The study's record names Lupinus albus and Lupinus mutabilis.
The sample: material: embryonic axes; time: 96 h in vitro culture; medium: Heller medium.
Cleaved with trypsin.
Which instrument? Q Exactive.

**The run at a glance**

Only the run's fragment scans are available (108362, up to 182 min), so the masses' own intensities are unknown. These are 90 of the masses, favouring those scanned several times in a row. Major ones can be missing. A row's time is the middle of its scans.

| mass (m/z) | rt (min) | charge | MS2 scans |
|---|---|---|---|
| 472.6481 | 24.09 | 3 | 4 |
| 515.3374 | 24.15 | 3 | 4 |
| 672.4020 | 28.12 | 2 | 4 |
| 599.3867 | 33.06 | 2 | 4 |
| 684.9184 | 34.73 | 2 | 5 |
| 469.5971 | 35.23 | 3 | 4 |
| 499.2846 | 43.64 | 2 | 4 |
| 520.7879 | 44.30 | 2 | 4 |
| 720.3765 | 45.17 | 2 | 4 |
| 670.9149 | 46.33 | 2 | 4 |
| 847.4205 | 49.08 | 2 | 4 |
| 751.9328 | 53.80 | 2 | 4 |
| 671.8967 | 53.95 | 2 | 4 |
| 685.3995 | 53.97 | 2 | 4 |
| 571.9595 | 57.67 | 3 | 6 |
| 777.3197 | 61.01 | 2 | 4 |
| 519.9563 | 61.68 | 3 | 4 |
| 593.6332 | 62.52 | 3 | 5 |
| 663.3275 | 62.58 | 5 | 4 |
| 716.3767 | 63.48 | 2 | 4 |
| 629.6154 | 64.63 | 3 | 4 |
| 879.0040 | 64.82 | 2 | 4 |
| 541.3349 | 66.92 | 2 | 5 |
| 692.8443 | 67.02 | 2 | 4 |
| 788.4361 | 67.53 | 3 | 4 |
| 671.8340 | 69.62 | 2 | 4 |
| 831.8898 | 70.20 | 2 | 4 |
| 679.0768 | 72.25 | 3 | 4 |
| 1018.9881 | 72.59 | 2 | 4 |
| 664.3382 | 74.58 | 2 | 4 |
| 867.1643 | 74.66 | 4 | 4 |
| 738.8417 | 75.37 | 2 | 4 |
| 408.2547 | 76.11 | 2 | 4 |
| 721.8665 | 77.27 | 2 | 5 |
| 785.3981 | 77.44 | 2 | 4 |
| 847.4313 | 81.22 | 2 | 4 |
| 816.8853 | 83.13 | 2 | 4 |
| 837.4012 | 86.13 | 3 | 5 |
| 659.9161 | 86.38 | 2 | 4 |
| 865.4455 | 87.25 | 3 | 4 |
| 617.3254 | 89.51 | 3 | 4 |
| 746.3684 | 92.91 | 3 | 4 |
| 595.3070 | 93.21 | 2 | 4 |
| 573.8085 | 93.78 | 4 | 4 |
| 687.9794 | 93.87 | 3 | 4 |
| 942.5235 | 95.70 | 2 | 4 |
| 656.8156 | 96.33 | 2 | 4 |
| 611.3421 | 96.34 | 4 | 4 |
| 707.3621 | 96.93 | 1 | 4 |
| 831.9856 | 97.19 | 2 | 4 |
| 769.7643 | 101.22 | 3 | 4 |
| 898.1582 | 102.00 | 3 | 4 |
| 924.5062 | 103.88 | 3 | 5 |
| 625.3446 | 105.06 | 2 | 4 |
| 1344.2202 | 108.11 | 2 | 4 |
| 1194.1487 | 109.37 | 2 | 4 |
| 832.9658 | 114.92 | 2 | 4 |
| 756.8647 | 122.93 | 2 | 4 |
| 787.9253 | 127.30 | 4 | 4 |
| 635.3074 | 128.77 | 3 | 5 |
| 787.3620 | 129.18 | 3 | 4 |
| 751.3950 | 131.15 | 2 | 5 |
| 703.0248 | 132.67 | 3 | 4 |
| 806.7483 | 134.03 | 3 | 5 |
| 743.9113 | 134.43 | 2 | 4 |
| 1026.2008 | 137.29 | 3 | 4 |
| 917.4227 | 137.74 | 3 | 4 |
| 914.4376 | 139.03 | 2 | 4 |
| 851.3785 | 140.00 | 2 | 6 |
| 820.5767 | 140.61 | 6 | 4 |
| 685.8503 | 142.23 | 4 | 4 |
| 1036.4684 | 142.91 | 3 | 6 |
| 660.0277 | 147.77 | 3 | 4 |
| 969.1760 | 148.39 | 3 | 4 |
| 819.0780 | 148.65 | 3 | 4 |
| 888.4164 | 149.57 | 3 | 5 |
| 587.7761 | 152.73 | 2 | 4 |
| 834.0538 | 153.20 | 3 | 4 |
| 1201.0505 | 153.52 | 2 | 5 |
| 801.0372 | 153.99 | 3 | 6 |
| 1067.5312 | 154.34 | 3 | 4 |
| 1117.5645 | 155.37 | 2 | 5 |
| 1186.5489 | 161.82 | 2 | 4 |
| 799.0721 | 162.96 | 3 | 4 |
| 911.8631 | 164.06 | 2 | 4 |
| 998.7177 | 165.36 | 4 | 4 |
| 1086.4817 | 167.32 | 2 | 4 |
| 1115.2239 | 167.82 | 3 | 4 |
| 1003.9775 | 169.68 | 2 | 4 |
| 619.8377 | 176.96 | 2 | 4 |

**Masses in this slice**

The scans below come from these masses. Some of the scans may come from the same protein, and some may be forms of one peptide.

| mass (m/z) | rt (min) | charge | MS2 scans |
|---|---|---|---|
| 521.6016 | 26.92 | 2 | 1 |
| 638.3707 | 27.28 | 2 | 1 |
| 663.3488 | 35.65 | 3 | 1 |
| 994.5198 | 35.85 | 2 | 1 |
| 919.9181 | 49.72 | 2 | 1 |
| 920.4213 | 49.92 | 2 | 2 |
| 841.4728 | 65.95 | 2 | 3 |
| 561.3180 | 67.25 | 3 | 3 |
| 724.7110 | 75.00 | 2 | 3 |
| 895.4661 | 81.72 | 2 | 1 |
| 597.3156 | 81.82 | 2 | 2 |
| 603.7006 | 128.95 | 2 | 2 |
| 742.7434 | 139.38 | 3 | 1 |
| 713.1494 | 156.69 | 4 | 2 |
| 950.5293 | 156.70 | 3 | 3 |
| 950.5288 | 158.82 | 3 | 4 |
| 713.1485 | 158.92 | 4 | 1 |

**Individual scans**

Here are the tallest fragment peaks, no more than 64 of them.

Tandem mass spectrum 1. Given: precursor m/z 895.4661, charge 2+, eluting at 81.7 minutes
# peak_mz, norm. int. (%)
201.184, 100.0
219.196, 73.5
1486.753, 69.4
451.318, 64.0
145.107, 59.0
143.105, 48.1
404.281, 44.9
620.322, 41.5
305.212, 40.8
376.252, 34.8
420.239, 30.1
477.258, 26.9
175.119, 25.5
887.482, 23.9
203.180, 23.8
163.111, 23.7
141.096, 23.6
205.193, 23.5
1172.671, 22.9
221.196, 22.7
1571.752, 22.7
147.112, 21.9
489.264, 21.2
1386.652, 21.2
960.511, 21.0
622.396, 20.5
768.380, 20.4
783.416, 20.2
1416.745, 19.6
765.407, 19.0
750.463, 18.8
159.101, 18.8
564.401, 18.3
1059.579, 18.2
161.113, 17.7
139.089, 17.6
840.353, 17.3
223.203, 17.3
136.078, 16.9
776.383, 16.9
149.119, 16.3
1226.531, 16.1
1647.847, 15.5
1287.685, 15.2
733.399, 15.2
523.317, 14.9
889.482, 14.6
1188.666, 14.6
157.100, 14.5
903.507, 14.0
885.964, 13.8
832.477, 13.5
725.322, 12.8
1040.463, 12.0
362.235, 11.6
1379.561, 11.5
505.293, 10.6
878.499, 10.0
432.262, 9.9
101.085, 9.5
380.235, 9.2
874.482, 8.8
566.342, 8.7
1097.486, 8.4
Suggested sequence: (itraq8)-VC(mmts)GDDTVGELK(itraq8)
How sure: high
Other possibilities: nothing close
Protein: protein-serine/threonine phosphatase (LLUT_LOCUS26111, A0AAV1XT77, Lupinus luteus)
Ions assigned: 305.21 [whole tag] | 404.28 [b1] | 451.32 [y1] | 564.40 [y2] | 725.32 [b4] | 750.46 [y4] | 840.35 [b5] | 1040.46 [b7] | 1097.49 [b8] | 1226.53 [b9] | 1386.65 [y10]

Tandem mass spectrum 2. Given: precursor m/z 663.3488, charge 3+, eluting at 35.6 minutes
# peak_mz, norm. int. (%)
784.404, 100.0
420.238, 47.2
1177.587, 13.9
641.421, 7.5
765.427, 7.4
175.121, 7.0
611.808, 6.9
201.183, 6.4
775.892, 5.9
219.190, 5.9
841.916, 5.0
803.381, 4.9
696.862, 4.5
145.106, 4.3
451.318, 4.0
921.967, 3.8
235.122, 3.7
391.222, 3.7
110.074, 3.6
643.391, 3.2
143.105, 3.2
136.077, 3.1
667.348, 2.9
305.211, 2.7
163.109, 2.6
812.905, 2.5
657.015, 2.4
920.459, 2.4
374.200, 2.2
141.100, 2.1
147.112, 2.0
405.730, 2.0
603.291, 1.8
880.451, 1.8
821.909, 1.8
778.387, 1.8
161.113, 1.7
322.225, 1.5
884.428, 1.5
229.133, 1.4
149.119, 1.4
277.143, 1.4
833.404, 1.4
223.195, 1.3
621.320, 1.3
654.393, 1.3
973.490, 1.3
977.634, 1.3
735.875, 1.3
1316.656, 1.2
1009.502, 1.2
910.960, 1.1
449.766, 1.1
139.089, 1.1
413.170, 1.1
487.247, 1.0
Suggested sequence: (itraq8)-DPHRPAEDVAYSVAR picked at isotope +1
How sure: high
Other possibilities: nothing close
Protein: Beta-galactosidase (Lalb_Chr08g0238071, A0A6A4Q4W3, Lupinus albus)
Ions assigned: 110.07 [H immonium] | 136.08 [Y immonium] | 175.12 [y1] | 229.13 [y2-NH3] | 305.21 [whole tag] | 391.22 [int PHR] | 405.73 [b4^2+] | 413.17 [int PAED] | 420.24 [b1] | 603.29 [b8-NH3^2+] | 611.81 [b8^2+] | 657.02 [prec-H2O^3+] | 667.35 [y12^2+] | 696.86 [b10^2+] | 735.88 [y13^2+] | 765.43 [y7] | 775.89 [y14-NH3^2+] | 778.39 [b11^2+] | 784.40 [y14^2+] | 812.91 [b12-H2O^2+] | 821.91 [b12^2+] | 880.45 [y8] | 1009.50 [y9] | 1177.59 [y11] | 1316.66 [y12-NH3]

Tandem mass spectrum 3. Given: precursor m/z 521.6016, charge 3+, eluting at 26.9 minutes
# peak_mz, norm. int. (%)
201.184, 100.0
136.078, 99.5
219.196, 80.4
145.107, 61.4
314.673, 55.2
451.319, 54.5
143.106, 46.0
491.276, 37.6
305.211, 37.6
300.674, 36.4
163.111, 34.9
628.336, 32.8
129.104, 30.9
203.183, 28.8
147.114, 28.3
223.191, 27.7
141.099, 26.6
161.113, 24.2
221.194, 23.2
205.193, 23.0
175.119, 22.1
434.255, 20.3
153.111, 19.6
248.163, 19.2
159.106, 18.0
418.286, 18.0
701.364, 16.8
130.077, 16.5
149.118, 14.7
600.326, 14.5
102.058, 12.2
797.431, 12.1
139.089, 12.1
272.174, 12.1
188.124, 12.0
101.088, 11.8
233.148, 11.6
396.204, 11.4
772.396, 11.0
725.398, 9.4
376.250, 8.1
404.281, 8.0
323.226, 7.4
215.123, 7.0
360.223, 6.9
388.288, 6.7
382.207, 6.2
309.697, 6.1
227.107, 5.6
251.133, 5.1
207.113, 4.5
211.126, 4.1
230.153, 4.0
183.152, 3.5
Suggested sequence: (itraq8)-EGHYATC(mmts)K(itraq8)
How sure: high
Other possibilities: nothing close
Protein: Aspergillus nuclease S1 (Lalb_Chr09g0327401, A0A6A4Q110, Lupinus albus)
Ions assigned: 136.08 [Y immonium] | 305.21 [whole tag] | 314.67 [b3^2+] | 396.20 [b4^2+] | 434.26 [b1] | 451.32 [y1] | 491.28 [b2] | 628.34 [b3] | 701.36 [y3] | 772.40 [y4]

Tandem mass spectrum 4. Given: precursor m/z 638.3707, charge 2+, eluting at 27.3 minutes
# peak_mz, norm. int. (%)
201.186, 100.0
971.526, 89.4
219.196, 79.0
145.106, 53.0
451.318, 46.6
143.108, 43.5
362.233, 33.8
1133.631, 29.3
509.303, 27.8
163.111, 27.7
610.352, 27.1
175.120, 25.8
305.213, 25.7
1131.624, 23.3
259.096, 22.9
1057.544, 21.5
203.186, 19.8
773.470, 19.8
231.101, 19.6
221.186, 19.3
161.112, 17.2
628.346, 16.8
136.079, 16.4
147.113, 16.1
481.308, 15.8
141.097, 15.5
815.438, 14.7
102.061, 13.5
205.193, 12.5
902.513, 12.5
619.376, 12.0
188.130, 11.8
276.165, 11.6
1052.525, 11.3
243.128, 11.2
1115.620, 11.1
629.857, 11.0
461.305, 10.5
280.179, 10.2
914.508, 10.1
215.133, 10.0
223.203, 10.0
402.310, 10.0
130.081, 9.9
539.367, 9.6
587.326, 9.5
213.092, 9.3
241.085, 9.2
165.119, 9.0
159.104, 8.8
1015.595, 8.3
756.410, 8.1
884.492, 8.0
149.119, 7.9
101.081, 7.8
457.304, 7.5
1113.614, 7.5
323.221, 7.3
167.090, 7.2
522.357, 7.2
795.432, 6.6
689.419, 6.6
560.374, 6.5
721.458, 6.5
Suggested sequence: (itraq8)-GVVENQVAR
How sure: fairly high
Other possibilities: nothing close
Protein: Protein unc-13 homolog (Lalb_Chr19g0132961, A0A6A4NTS9, Lupinus albus)
Ions assigned: 175.12 [y1] | 305.21 [whole tag] | 362.23 [b1] | 461.31 [b2] | 560.37 [b3] | 587.33 [y5] | 629.86 [prec-NH3^2+] | 689.42 [b4] | 815.44 [y7] | 914.51 [y8]

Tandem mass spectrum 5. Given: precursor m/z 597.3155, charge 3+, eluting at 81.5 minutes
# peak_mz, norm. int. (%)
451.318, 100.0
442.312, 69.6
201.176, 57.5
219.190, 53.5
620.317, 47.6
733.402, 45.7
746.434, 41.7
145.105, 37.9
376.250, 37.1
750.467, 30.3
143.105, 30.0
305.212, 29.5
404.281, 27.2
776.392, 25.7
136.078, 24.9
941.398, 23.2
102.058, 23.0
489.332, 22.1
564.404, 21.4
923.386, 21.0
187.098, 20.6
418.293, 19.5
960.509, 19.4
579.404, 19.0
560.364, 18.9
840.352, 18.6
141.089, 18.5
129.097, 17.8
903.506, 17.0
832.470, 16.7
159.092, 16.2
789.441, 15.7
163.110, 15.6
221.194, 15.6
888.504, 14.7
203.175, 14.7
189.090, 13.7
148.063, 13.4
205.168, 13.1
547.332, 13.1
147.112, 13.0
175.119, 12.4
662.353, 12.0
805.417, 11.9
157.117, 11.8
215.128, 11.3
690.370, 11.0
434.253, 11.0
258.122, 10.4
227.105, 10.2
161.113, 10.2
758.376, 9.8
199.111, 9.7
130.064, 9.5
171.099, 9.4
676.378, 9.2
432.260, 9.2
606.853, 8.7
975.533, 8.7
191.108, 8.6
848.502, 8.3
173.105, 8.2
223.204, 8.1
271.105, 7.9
Same neutral mass as scan 1, in a different charge state and at about the same time. Recurring here: that scan's b1, b5, y1, y2 and y4.
Suggested sequence: (itraq8)-VC(mmts)GDDTVGELK(itraq8)
How sure: high
Other possibilities: nothing close
Protein: protein-serine/threonine phosphatase (LLUT_LOCUS26111, A0AAV1XT77, Lupinus luteus)
Ions assigned: 305.21 [whole tag] | 404.28 [b1] | 451.32 [y1] | 564.40 [y2] | 750.47 [y4] | 840.35 [b5] | 923.39 [b6-H2O] | 941.40 [b6]

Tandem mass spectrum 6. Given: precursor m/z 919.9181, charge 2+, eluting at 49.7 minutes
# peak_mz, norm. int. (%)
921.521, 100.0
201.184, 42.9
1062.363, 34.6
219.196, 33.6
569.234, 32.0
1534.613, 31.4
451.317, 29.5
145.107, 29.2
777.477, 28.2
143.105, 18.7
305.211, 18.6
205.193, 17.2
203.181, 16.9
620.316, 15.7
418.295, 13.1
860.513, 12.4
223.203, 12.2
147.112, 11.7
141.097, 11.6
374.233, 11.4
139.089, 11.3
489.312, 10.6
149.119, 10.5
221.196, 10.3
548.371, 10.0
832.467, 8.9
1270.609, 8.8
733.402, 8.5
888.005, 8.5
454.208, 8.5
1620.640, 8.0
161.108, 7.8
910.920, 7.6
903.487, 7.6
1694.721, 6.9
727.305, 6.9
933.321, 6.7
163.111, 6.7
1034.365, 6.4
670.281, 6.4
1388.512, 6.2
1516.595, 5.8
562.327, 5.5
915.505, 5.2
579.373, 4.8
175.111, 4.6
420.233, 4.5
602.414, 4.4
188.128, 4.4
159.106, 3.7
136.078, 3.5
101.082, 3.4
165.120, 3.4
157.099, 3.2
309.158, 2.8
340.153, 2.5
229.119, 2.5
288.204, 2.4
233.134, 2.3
Suggested sequence: (itraq8)-C(mmts)DTGC(mmts)GEPTQK(itraq8)
How sure: high
Other possibilities: nothing close
Protein: Beta-galactosidase (Lalb_Chr08g0238071, A0A6A4Q4W3, Lupinus albus)
Ions assigned: 305.21 [whole tag] | 451.32 [y1] | 454.21 [b1] | 569.23 [b2] | 579.37 [y2] | 670.28 [b3] | 727.31 [b4] | 777.48 [y4] | 910.92 [prec-H2O^2+] | 933.32 [b6] | 1034.37 [a7] | 1062.36 [b7] | 1270.61 [y9] | 1388.51 [b10]

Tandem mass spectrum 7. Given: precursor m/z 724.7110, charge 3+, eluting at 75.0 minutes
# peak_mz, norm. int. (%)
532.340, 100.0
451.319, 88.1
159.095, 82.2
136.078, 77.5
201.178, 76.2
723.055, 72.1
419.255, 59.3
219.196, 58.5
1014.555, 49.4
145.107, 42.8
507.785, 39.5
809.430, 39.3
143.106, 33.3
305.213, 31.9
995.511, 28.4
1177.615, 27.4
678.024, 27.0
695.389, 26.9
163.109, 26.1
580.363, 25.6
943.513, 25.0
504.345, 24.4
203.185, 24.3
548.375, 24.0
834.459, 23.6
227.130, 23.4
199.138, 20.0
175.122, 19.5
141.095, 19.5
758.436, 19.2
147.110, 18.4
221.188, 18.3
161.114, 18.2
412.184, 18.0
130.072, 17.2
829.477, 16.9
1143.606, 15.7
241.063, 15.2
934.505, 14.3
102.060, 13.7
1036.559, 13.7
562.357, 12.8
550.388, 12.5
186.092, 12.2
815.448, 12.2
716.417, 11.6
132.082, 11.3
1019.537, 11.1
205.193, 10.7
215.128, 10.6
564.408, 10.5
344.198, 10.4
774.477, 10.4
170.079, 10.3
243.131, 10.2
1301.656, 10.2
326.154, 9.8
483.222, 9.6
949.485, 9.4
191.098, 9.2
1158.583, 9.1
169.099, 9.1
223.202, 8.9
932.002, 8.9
Suggested sequence: not identified

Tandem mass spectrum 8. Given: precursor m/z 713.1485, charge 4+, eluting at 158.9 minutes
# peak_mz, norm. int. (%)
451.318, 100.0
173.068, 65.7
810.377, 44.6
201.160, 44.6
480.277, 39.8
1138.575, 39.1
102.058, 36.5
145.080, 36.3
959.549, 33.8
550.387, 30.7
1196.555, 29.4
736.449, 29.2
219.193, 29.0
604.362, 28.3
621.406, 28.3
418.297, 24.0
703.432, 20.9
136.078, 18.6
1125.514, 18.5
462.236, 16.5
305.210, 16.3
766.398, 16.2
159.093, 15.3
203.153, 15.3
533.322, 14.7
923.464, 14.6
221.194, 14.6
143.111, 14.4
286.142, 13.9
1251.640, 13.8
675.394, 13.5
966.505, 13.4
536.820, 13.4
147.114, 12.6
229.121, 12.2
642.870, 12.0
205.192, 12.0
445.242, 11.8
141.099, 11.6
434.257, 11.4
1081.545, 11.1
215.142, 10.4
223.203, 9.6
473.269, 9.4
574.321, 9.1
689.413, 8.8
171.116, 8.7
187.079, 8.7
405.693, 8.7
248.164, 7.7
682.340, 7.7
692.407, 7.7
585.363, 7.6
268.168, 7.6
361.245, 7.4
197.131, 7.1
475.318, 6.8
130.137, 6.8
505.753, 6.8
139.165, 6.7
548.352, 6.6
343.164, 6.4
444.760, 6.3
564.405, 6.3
Suggested sequence: (itraq8)-EVAVGQAIAITVEDANDIDAVK(itraq8)
How sure: fairly high
Other possibilities: nothing close
Protein: Acetyltransferase component of pyruvate dehydrogenase complex (Lalb_Chr21g0313141, A0A6A5LH68, Lupinus albus)
Ions assigned: 286.14 [int DAV] | 343.16 [int NDI] | 434.26 [b1] | 451.32 [y1] | 533.32 [b2] | 550.39 [y2] | 604.36 [b3] | 703.43 [b4] | 736.45 [y4] | 959.55 [b7]

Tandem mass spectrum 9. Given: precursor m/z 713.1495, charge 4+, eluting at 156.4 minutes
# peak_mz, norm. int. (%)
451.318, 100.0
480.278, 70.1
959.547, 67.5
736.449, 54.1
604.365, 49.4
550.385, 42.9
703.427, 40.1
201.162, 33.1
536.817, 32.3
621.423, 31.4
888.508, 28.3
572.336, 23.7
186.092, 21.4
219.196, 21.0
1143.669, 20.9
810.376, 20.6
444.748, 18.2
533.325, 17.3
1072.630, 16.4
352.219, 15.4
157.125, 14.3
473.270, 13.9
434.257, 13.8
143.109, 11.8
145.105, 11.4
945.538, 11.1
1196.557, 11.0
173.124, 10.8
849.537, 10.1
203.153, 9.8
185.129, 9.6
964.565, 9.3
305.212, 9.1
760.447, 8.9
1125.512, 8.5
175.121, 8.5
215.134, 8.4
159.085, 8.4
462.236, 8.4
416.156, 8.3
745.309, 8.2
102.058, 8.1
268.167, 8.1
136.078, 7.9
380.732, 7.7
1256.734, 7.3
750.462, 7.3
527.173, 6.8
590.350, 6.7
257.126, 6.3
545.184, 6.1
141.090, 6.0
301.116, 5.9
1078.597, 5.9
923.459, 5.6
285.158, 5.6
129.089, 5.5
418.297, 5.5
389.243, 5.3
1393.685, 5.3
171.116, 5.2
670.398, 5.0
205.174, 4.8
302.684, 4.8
Same precursor as scan 8, but 2 min earlier. The peaks in common include that scan's b1, b2, b3, b4, b7, y1, y2 and y4.
Suggested sequence: (itraq8)-EVAVGQAIAITVEDANDIDAVK(itraq8)
How sure: high
Other possibilities: nothing close
Protein: Acetyltransferase component of pyruvate dehydrogenase complex (Lalb_Chr21g0313141, A0A6A5LH68, Lupinus albus)
Ions assigned: 185.13 [int AI] | 257.13 [int GQA] | 285.16 [int VGQ] | 301.12 [int DAN] | 305.21 [whole tag] | 434.26 [b1] | 451.32 [y1] | 533.33 [b2] | 550.39 [y2] | 604.37 [b3] | 621.42 [y3] | 703.43 [b4] | 736.45 [y4] | 760.45 [b5] | 849.54 [y5] | 888.51 [b6] | 959.55 [b7] | 964.57 [y6] | 1072.63 [b8] | 1078.60 [y7] | 1143.67 [b9] | 1256.73 [b10] | 1393.69 [y10]

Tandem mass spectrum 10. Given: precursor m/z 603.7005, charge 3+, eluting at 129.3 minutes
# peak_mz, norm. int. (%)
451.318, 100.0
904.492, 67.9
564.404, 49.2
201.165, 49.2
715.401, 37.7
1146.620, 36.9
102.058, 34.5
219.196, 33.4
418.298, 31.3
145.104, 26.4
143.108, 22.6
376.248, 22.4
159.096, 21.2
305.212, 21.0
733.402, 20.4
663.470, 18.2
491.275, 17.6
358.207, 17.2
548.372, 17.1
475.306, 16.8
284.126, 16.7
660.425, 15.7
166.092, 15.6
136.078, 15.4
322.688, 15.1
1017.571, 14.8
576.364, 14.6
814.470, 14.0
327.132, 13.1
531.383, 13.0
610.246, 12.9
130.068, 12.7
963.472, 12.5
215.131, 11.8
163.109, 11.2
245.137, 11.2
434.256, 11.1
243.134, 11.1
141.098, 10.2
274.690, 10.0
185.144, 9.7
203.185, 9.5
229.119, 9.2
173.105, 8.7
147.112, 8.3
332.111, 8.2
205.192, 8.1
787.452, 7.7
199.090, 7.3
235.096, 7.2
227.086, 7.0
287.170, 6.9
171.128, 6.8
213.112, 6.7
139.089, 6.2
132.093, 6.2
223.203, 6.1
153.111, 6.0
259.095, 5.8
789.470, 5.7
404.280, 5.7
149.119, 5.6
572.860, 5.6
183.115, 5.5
Suggested sequence: (itraq8)-LLEEDLEVLK(itraq8)
How sure: high
Other possibilities: nothing close
Protein: Protein unc-13 homolog (Lalb_Chr19g0132961, A0A6A4NTS9, Lupinus albus)
Ions assigned: 305.21 [whole tag] | 418.30 [b1] | 451.32 [y1] | 531.38 [b2] | 564.40 [y2] | 660.43 [b3] | 663.47 [y3] | 789.47 [b4] | 904.49 [b5] | 1017.57 [b6] | 1146.62 [b7]

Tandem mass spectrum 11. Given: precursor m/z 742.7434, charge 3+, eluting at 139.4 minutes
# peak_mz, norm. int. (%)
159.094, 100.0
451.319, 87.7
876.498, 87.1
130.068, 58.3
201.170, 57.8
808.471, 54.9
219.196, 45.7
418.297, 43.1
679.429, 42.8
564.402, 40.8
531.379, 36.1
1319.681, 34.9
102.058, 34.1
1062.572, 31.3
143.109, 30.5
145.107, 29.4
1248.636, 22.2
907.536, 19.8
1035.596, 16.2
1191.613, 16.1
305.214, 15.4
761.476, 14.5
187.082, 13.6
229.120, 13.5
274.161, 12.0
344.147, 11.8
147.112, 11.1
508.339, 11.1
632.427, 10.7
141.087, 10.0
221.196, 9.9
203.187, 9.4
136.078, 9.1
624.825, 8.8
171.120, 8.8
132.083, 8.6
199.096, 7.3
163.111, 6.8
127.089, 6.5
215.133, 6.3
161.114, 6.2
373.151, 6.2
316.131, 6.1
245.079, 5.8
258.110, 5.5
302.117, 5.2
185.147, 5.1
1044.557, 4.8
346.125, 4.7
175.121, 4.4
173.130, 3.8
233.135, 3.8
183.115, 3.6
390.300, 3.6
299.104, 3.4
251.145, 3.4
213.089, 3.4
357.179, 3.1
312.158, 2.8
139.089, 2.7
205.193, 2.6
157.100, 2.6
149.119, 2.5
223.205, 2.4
Suggested sequence: (itraq8)-LLTEDWEGAVEDLK(itraq8)
How sure: low
Other possibilities: (itraq8)-LLTEDWEGAVEDIK(itraq8) (low)
I/L variants: identical fragment masses.
Protein: Putative DnaJ domain, tetratricopeptide-like helical domain-containing protein (Lalb_Chr01g0018931, A0A6A5PNQ3, Lupinus albus)
Ions assigned (top candidate): 159.09 [W immonium] | 229.12 [int VE] | 258.11 [int EGA] | 305.21 [whole tag] | 316.13 [int WE] | 344.15 [int VED] | 346.13 [int TED] | 357.18 [int EGAV] | 373.15 [int WEG] | 390.30 [a1] | 418.30 [b1] | 451.32 [y1] | 531.38 [b2] | 564.40 [y2] | 632.43 [b3] | 679.43 [y3] | 761.48 [b4] | 808.47 [y4] | 876.50 [b5] | 907.54 [y5] | 1035.60 [y7] | 1044.56 [b6-H2O] | 1062.57 [b6] | 1191.61 [b7] | 1248.64 [b8] | 1319.68 [b9]

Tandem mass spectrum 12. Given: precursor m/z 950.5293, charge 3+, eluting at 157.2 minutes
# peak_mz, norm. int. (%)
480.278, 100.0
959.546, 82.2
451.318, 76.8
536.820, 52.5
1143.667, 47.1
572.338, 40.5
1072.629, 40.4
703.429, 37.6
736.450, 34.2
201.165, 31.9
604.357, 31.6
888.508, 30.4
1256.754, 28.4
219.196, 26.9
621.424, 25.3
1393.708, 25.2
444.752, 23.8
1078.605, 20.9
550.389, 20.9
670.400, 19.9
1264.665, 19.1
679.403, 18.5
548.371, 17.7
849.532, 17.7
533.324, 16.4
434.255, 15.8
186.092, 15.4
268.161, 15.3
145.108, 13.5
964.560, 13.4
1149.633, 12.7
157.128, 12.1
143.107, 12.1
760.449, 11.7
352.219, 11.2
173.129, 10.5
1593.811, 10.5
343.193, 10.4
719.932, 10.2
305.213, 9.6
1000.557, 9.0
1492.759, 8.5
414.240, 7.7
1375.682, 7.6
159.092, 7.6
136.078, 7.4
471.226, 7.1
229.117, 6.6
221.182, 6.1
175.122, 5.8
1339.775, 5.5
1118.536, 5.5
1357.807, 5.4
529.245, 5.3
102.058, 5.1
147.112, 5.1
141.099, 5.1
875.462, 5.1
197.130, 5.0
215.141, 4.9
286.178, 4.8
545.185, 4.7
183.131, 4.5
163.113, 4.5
The same neutral mass as scan 8, in a different charge state, but 2 min earlier. Recurring here: that scan's b1, b2, b3, b4, b7, y1, y2 and y4.
Suggested sequence: (itraq8)-EVAVGQAIAITVEDANDIDAVK(itraq8)
How sure: high
Other possibilities: nothing close
Protein: Acetyltransferase component of pyruvate dehydrogenase complex (Lalb_Chr21g0313141, A0A6A5LH68, Lupinus albus)
Ions assigned: 229.12 [int VE] | 286.18 [int AIT] | 305.21 [whole tag] | 434.26 [b1] | 451.32 [y1] | 533.32 [b2] | 550.39 [y2] | 604.36 [b3] | 621.42 [y3] | 703.43 [b4] | 736.45 [y4] | 760.45 [b5] | 849.53 [y5] | 888.51 [b6] | 959.55 [b7] | 964.56 [y6] | 1072.63 [b8] | 1078.61 [y7] | 1143.67 [b9] | 1149.63 [y8] | 1256.75 [b10] | 1264.67 [y9] | 1339.78 [b11-H2O] | 1357.81 [b11] | 1393.71 [y10] | 1593.81 [y12]

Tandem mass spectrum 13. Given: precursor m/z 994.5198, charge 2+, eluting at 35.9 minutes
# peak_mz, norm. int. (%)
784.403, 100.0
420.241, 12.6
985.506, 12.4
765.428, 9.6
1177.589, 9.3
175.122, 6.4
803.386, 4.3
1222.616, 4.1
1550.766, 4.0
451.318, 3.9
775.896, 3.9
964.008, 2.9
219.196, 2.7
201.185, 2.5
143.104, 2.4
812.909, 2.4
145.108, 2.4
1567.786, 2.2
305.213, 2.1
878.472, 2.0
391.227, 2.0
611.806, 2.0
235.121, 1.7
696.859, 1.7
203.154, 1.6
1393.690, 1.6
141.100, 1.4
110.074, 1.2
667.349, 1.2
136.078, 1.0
Suggested sequence: (itraq8)-DPHRPAEDVAYSVAR picked at isotope +1
How sure: fairly high
Other possibilities: nothing close
Protein: Beta-galactosidase (Lalb_Chr08g0238071, A0A6A4Q4W3, Lupinus albus)
Ions assigned: 136.08 [Y immonium] | 175.12 [y1] | 235.12 [int PH] | 305.21 [whole tag] | 420.24 [b1] | 611.81 [b8^2+] | 667.35 [y12^2+] | 696.86 [b10^2+] | 765.43 [y7] | 775.90 [y14-NH3^2+] | 784.40 [y14^2+] | 812.91 [b12-H2O^2+] | 985.51 [prec-NH3^2+] | 1177.59 [y11] | 1222.62 [b8] | 1550.77 [y14-NH3]

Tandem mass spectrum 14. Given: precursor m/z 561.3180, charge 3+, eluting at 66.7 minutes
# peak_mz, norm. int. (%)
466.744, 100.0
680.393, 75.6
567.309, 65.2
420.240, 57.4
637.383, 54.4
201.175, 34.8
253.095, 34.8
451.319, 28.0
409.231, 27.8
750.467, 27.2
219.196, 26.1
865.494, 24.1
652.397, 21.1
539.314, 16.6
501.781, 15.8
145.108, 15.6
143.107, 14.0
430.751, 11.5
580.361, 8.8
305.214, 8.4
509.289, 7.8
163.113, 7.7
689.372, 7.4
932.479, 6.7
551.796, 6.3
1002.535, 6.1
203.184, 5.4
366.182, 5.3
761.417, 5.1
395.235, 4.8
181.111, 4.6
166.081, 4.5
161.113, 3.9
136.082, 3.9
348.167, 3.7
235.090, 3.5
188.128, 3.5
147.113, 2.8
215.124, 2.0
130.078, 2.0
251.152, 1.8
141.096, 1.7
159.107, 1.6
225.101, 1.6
Suggested sequence: (itraq8)-DFIHDIGEK(itraq8)
How sure: high
Other possibilities: nothing close
Protein: Putative Late embryogenesis abundant protein, LEA-14 (Lalb_Chr10g0106081, A0A6A4PX50, Lupinus albus)
Ions assigned: 251.15 [int IH] | 253.10 [int HD] | 305.21 [whole tag] | 409.23 [b4^2+] | 420.24 [b1] | 451.32 [y1] | 466.74 [b5^2+] | 501.78 [y6^2+] | 539.31 [a2] | 551.80 [b7^2+] | 567.31 [b2] | 580.36 [y2] | 637.38 [y3] | 652.40 [a3] | 680.39 [b3] | 750.47 [y4] | 865.49 [y5] | 932.48 [b5]

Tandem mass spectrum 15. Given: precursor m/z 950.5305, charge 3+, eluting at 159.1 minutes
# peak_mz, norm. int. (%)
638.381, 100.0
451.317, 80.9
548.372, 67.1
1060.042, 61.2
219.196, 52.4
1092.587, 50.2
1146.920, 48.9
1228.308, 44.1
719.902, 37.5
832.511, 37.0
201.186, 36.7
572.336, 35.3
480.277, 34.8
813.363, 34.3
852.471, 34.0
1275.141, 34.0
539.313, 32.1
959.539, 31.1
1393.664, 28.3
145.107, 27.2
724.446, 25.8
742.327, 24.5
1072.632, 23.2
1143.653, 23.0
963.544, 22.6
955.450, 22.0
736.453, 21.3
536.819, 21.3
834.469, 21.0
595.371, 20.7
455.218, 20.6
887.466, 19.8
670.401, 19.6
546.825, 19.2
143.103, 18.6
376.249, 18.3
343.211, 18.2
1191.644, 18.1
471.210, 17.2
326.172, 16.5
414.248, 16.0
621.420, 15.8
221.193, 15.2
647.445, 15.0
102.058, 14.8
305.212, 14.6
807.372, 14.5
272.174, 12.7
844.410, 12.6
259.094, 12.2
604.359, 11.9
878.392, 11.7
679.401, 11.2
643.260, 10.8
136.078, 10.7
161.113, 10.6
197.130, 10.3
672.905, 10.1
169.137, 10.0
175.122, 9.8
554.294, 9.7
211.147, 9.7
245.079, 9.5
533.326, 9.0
The same neutral mass as scan 9, at another charge, but 3 min later. Shared peaks include that scan's b2, b3, b7, b8, b9, y1, y3 and y4.
Suggested sequence: (itraq8)-EVAVGQAIAITVEDANDIDAVK(itraq8)
How sure: fairly high
Other possibilities: nothing close
Protein: Acetyltransferase component of pyruvate dehydrogenase complex (Lalb_Chr21g0313141, A0A6A5LH68, Lupinus albus)
Ions assigned: 305.21 [whole tag] | 451.32 [y1] | 533.33 [b2] | 604.36 [b3] | 621.42 [y3] | 736.45 [y4] | 832.51 [y5-NH3] | 959.54 [b7] | 1072.63 [b8] | 1143.65 [b9]

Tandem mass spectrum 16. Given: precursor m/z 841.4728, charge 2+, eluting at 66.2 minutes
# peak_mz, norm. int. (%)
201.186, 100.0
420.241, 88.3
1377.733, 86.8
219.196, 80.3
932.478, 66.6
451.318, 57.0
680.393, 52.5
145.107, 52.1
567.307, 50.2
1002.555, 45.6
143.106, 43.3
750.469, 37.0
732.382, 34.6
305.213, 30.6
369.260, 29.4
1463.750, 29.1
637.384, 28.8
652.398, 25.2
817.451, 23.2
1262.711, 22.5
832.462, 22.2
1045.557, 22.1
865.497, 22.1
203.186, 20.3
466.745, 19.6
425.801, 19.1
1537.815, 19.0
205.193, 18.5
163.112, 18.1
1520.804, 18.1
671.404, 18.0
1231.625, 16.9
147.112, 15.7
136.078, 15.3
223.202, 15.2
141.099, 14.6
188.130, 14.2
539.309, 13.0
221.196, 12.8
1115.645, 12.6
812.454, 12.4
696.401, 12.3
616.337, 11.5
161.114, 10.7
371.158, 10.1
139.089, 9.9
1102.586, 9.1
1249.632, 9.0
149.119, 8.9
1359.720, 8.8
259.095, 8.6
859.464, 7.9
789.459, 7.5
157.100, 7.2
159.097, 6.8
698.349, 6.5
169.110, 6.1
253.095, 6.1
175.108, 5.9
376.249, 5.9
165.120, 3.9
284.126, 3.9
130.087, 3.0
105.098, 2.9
Same neutral mass as scan 14, in a different charge state. Shared peaks include that scan's b2, b3, b5, b5^2+, y1, y3, y4 and y5.
Suggested sequence: (itraq8)-DFIHDIGEK(itraq8)
How sure: high
Other possibilities: nothing close
Protein: Putative Late embryogenesis abundant protein, LEA-14 (Lalb_Chr10g0106081, A0A6A4PX50, Lupinus albus)
Ions assigned: 253.10 [int HD] | 305.21 [whole tag] | 420.24 [b1] | 451.32 [y1] | 466.75 [b5^2+] | 539.31 [a2] | 567.31 [b2] | 637.38 [y3] | 652.40 [a3] | 680.39 [b3] | 750.47 [y4] | 789.46 [a4] | 817.45 [b4] | 832.46 [prec-H2O^2+] | 865.50 [y5] | 932.48 [b5] | 1002.56 [y6] | 1045.56 [b6] | 1102.59 [b7] | 1115.65 [y7] | 1231.63 [b8] | 1262.71 [y8]

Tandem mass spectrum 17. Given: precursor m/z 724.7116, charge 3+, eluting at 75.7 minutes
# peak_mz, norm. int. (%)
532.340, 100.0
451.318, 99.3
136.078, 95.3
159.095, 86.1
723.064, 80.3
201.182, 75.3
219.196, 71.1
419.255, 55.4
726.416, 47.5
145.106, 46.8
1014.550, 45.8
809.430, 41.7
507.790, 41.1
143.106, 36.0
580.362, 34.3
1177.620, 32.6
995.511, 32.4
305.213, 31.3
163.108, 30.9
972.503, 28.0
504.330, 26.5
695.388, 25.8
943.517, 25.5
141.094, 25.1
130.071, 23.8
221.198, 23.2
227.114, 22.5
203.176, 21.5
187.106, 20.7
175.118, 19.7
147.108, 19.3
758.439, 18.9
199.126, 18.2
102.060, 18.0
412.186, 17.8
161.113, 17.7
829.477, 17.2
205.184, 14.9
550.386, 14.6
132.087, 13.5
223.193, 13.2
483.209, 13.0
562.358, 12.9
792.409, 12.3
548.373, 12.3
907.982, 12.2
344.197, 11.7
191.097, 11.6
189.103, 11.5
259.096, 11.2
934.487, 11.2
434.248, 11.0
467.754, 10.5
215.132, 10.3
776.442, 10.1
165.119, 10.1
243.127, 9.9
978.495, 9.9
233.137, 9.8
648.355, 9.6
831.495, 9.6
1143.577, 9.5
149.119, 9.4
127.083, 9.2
Suggested sequence: unidentified

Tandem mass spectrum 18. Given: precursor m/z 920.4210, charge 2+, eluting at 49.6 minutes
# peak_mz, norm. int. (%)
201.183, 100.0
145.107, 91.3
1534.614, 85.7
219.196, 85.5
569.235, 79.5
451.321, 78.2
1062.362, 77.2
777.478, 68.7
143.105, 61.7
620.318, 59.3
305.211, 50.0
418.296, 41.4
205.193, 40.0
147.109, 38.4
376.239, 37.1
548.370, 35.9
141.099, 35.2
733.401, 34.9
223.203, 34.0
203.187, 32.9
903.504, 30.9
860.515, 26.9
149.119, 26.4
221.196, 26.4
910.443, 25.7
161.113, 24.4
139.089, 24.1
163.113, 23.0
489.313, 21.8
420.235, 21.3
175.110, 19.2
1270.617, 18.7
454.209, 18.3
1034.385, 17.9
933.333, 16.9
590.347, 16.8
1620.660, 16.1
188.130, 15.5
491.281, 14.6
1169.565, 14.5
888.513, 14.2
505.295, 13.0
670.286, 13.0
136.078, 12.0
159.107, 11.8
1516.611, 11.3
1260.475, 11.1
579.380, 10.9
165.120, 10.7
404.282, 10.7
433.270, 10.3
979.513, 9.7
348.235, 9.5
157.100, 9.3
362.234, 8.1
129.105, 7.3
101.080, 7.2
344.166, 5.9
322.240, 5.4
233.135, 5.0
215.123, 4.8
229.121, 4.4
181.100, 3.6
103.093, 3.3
Suggested sequence: (itraq8)-C(mmts)DTGC(mmts)GEPTQK(itraq8) picked at isotope +1
How sure: high
Other possibilities: nothing close
Protein: Beta-galactosidase (Lalb_Chr08g0238071, A0A6A4Q4W3, Lupinus albus)
Ions assigned: 305.21 [whole tag] | 451.32 [y1] | 454.21 [b1] | 569.24 [b2] | 579.38 [y2] | 670.29 [b3] | 777.48 [y4] | 888.51 [y5-H2O] | 933.33 [b6] | 1062.36 [b7] | 1169.57 [y8] | 1260.48 [b9] | 1270.62 [y9]

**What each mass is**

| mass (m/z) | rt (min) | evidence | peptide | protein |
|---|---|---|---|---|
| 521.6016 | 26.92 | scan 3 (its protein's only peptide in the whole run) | (itraq8)-EGHYATC(mmts)K(itraq8) | Aspergillus nuclease S1 (A0A6A4Q110) (rests on one peptide) |
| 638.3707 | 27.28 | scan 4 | (itraq8)-GVVENQVAR | Protein unc-13 homolog (A0A6A4NTS9) |
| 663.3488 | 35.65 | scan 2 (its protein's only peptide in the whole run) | (itraq8)-DPHRPAEDVAYSVAR picked at isotope +1 | Beta-galactosidase (A0A6A4Q4W3) (rests on one peptide) |
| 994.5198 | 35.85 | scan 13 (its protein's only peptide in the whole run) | (itraq8)-DPHRPAEDVAYSVAR picked at isotope +1 | Beta-galactosidase (A0A6A4Q4W3) (rests on one peptide) |
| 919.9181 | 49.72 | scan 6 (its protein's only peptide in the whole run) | (itraq8)-C(mmts)DTGC(mmts)GEPTQK(itraq8) | Beta-galactosidase (A0A6A4Q4W3) (rests on one peptide) |
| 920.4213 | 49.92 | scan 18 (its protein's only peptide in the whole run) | (itraq8)-C(mmts)DTGC(mmts)GEPTQK(itraq8) picked at isotope +1 | Beta-galactosidase (A0A6A4Q4W3) (rests on one peptide) |
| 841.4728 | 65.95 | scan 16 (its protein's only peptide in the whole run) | (itraq8)-DFIHDIGEK(itraq8) | Putative Late embryogenesis abundant protein, LEA-14 (A0A6A4PX50) (rests on one peptide) |
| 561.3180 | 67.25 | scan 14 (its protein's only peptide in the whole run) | (itraq8)-DFIHDIGEK(itraq8) | Putative Late embryogenesis abundant protein, LEA-14 (A0A6A4PX50) (rests on one peptide) |
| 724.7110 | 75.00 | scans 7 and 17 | not assigned | - |
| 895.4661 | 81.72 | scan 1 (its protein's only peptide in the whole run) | (itraq8)-VC(mmts)GDDTVGELK(itraq8) | protein-serine/threonine phosphatase (A0AAV1XT77) (rests on one peptide) |
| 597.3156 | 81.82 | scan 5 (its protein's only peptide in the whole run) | (itraq8)-VC(mmts)GDDTVGELK(itraq8) | protein-serine/threonine phosphatase (A0AAV1XT77) (rests on one peptide) |
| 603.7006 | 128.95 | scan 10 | (itraq8)-LLEEDLEVLK(itraq8) | Protein unc-13 homolog (A0A6A4NTS9) |
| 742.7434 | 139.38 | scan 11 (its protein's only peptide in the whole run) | (itraq8)-LLTEDWEGAVEDLK(itraq8) (I or L uncertain) | Putative DnaJ domain, tetratricopeptide-like helical domain-containing protein (A0A6A5PNQ3) (rests on one peptide) |
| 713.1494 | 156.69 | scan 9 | (itraq8)-EVAVGQAIAITVEDANDIDAVK(itraq8) | Acetyltransferase component of pyruvate dehydrogenase complex (A0A6A5LH68) |
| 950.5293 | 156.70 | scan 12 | (itraq8)-EVAVGQAIAITVEDANDIDAVK(itraq8) | Acetyltransferase component of pyruvate dehydrogenase complex (A0A6A5LH68) |
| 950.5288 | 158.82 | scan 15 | (itraq8)-EVAVGQAIAITVEDANDIDAVK(itraq8) | Acetyltransferase component of pyruvate dehydrogenase complex (A0A6A5LH68) |
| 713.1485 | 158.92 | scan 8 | (itraq8)-EVAVGQAIAITVEDANDIDAVK(itraq8) | Acetyltransferase component of pyruvate dehydrogenase complex (A0A6A5LH68) |

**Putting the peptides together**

- Scans 2, 6, 13 and 18: 2 peptides of Beta-galactosidase (Lalb_Chr08g0238071, A0A6A4Q4W3, Lupinus albus). These scans cover residues 265-279 and 686-696 of its 845 residues.
- Scans 4 and 10: 2 peptides of Protein unc-13 homolog (Lalb_Chr19g0132961, A0A6A4NTS9, Lupinus albus). These scans cover residues 1006-1015 and 1028-1036 of its 1104 residues.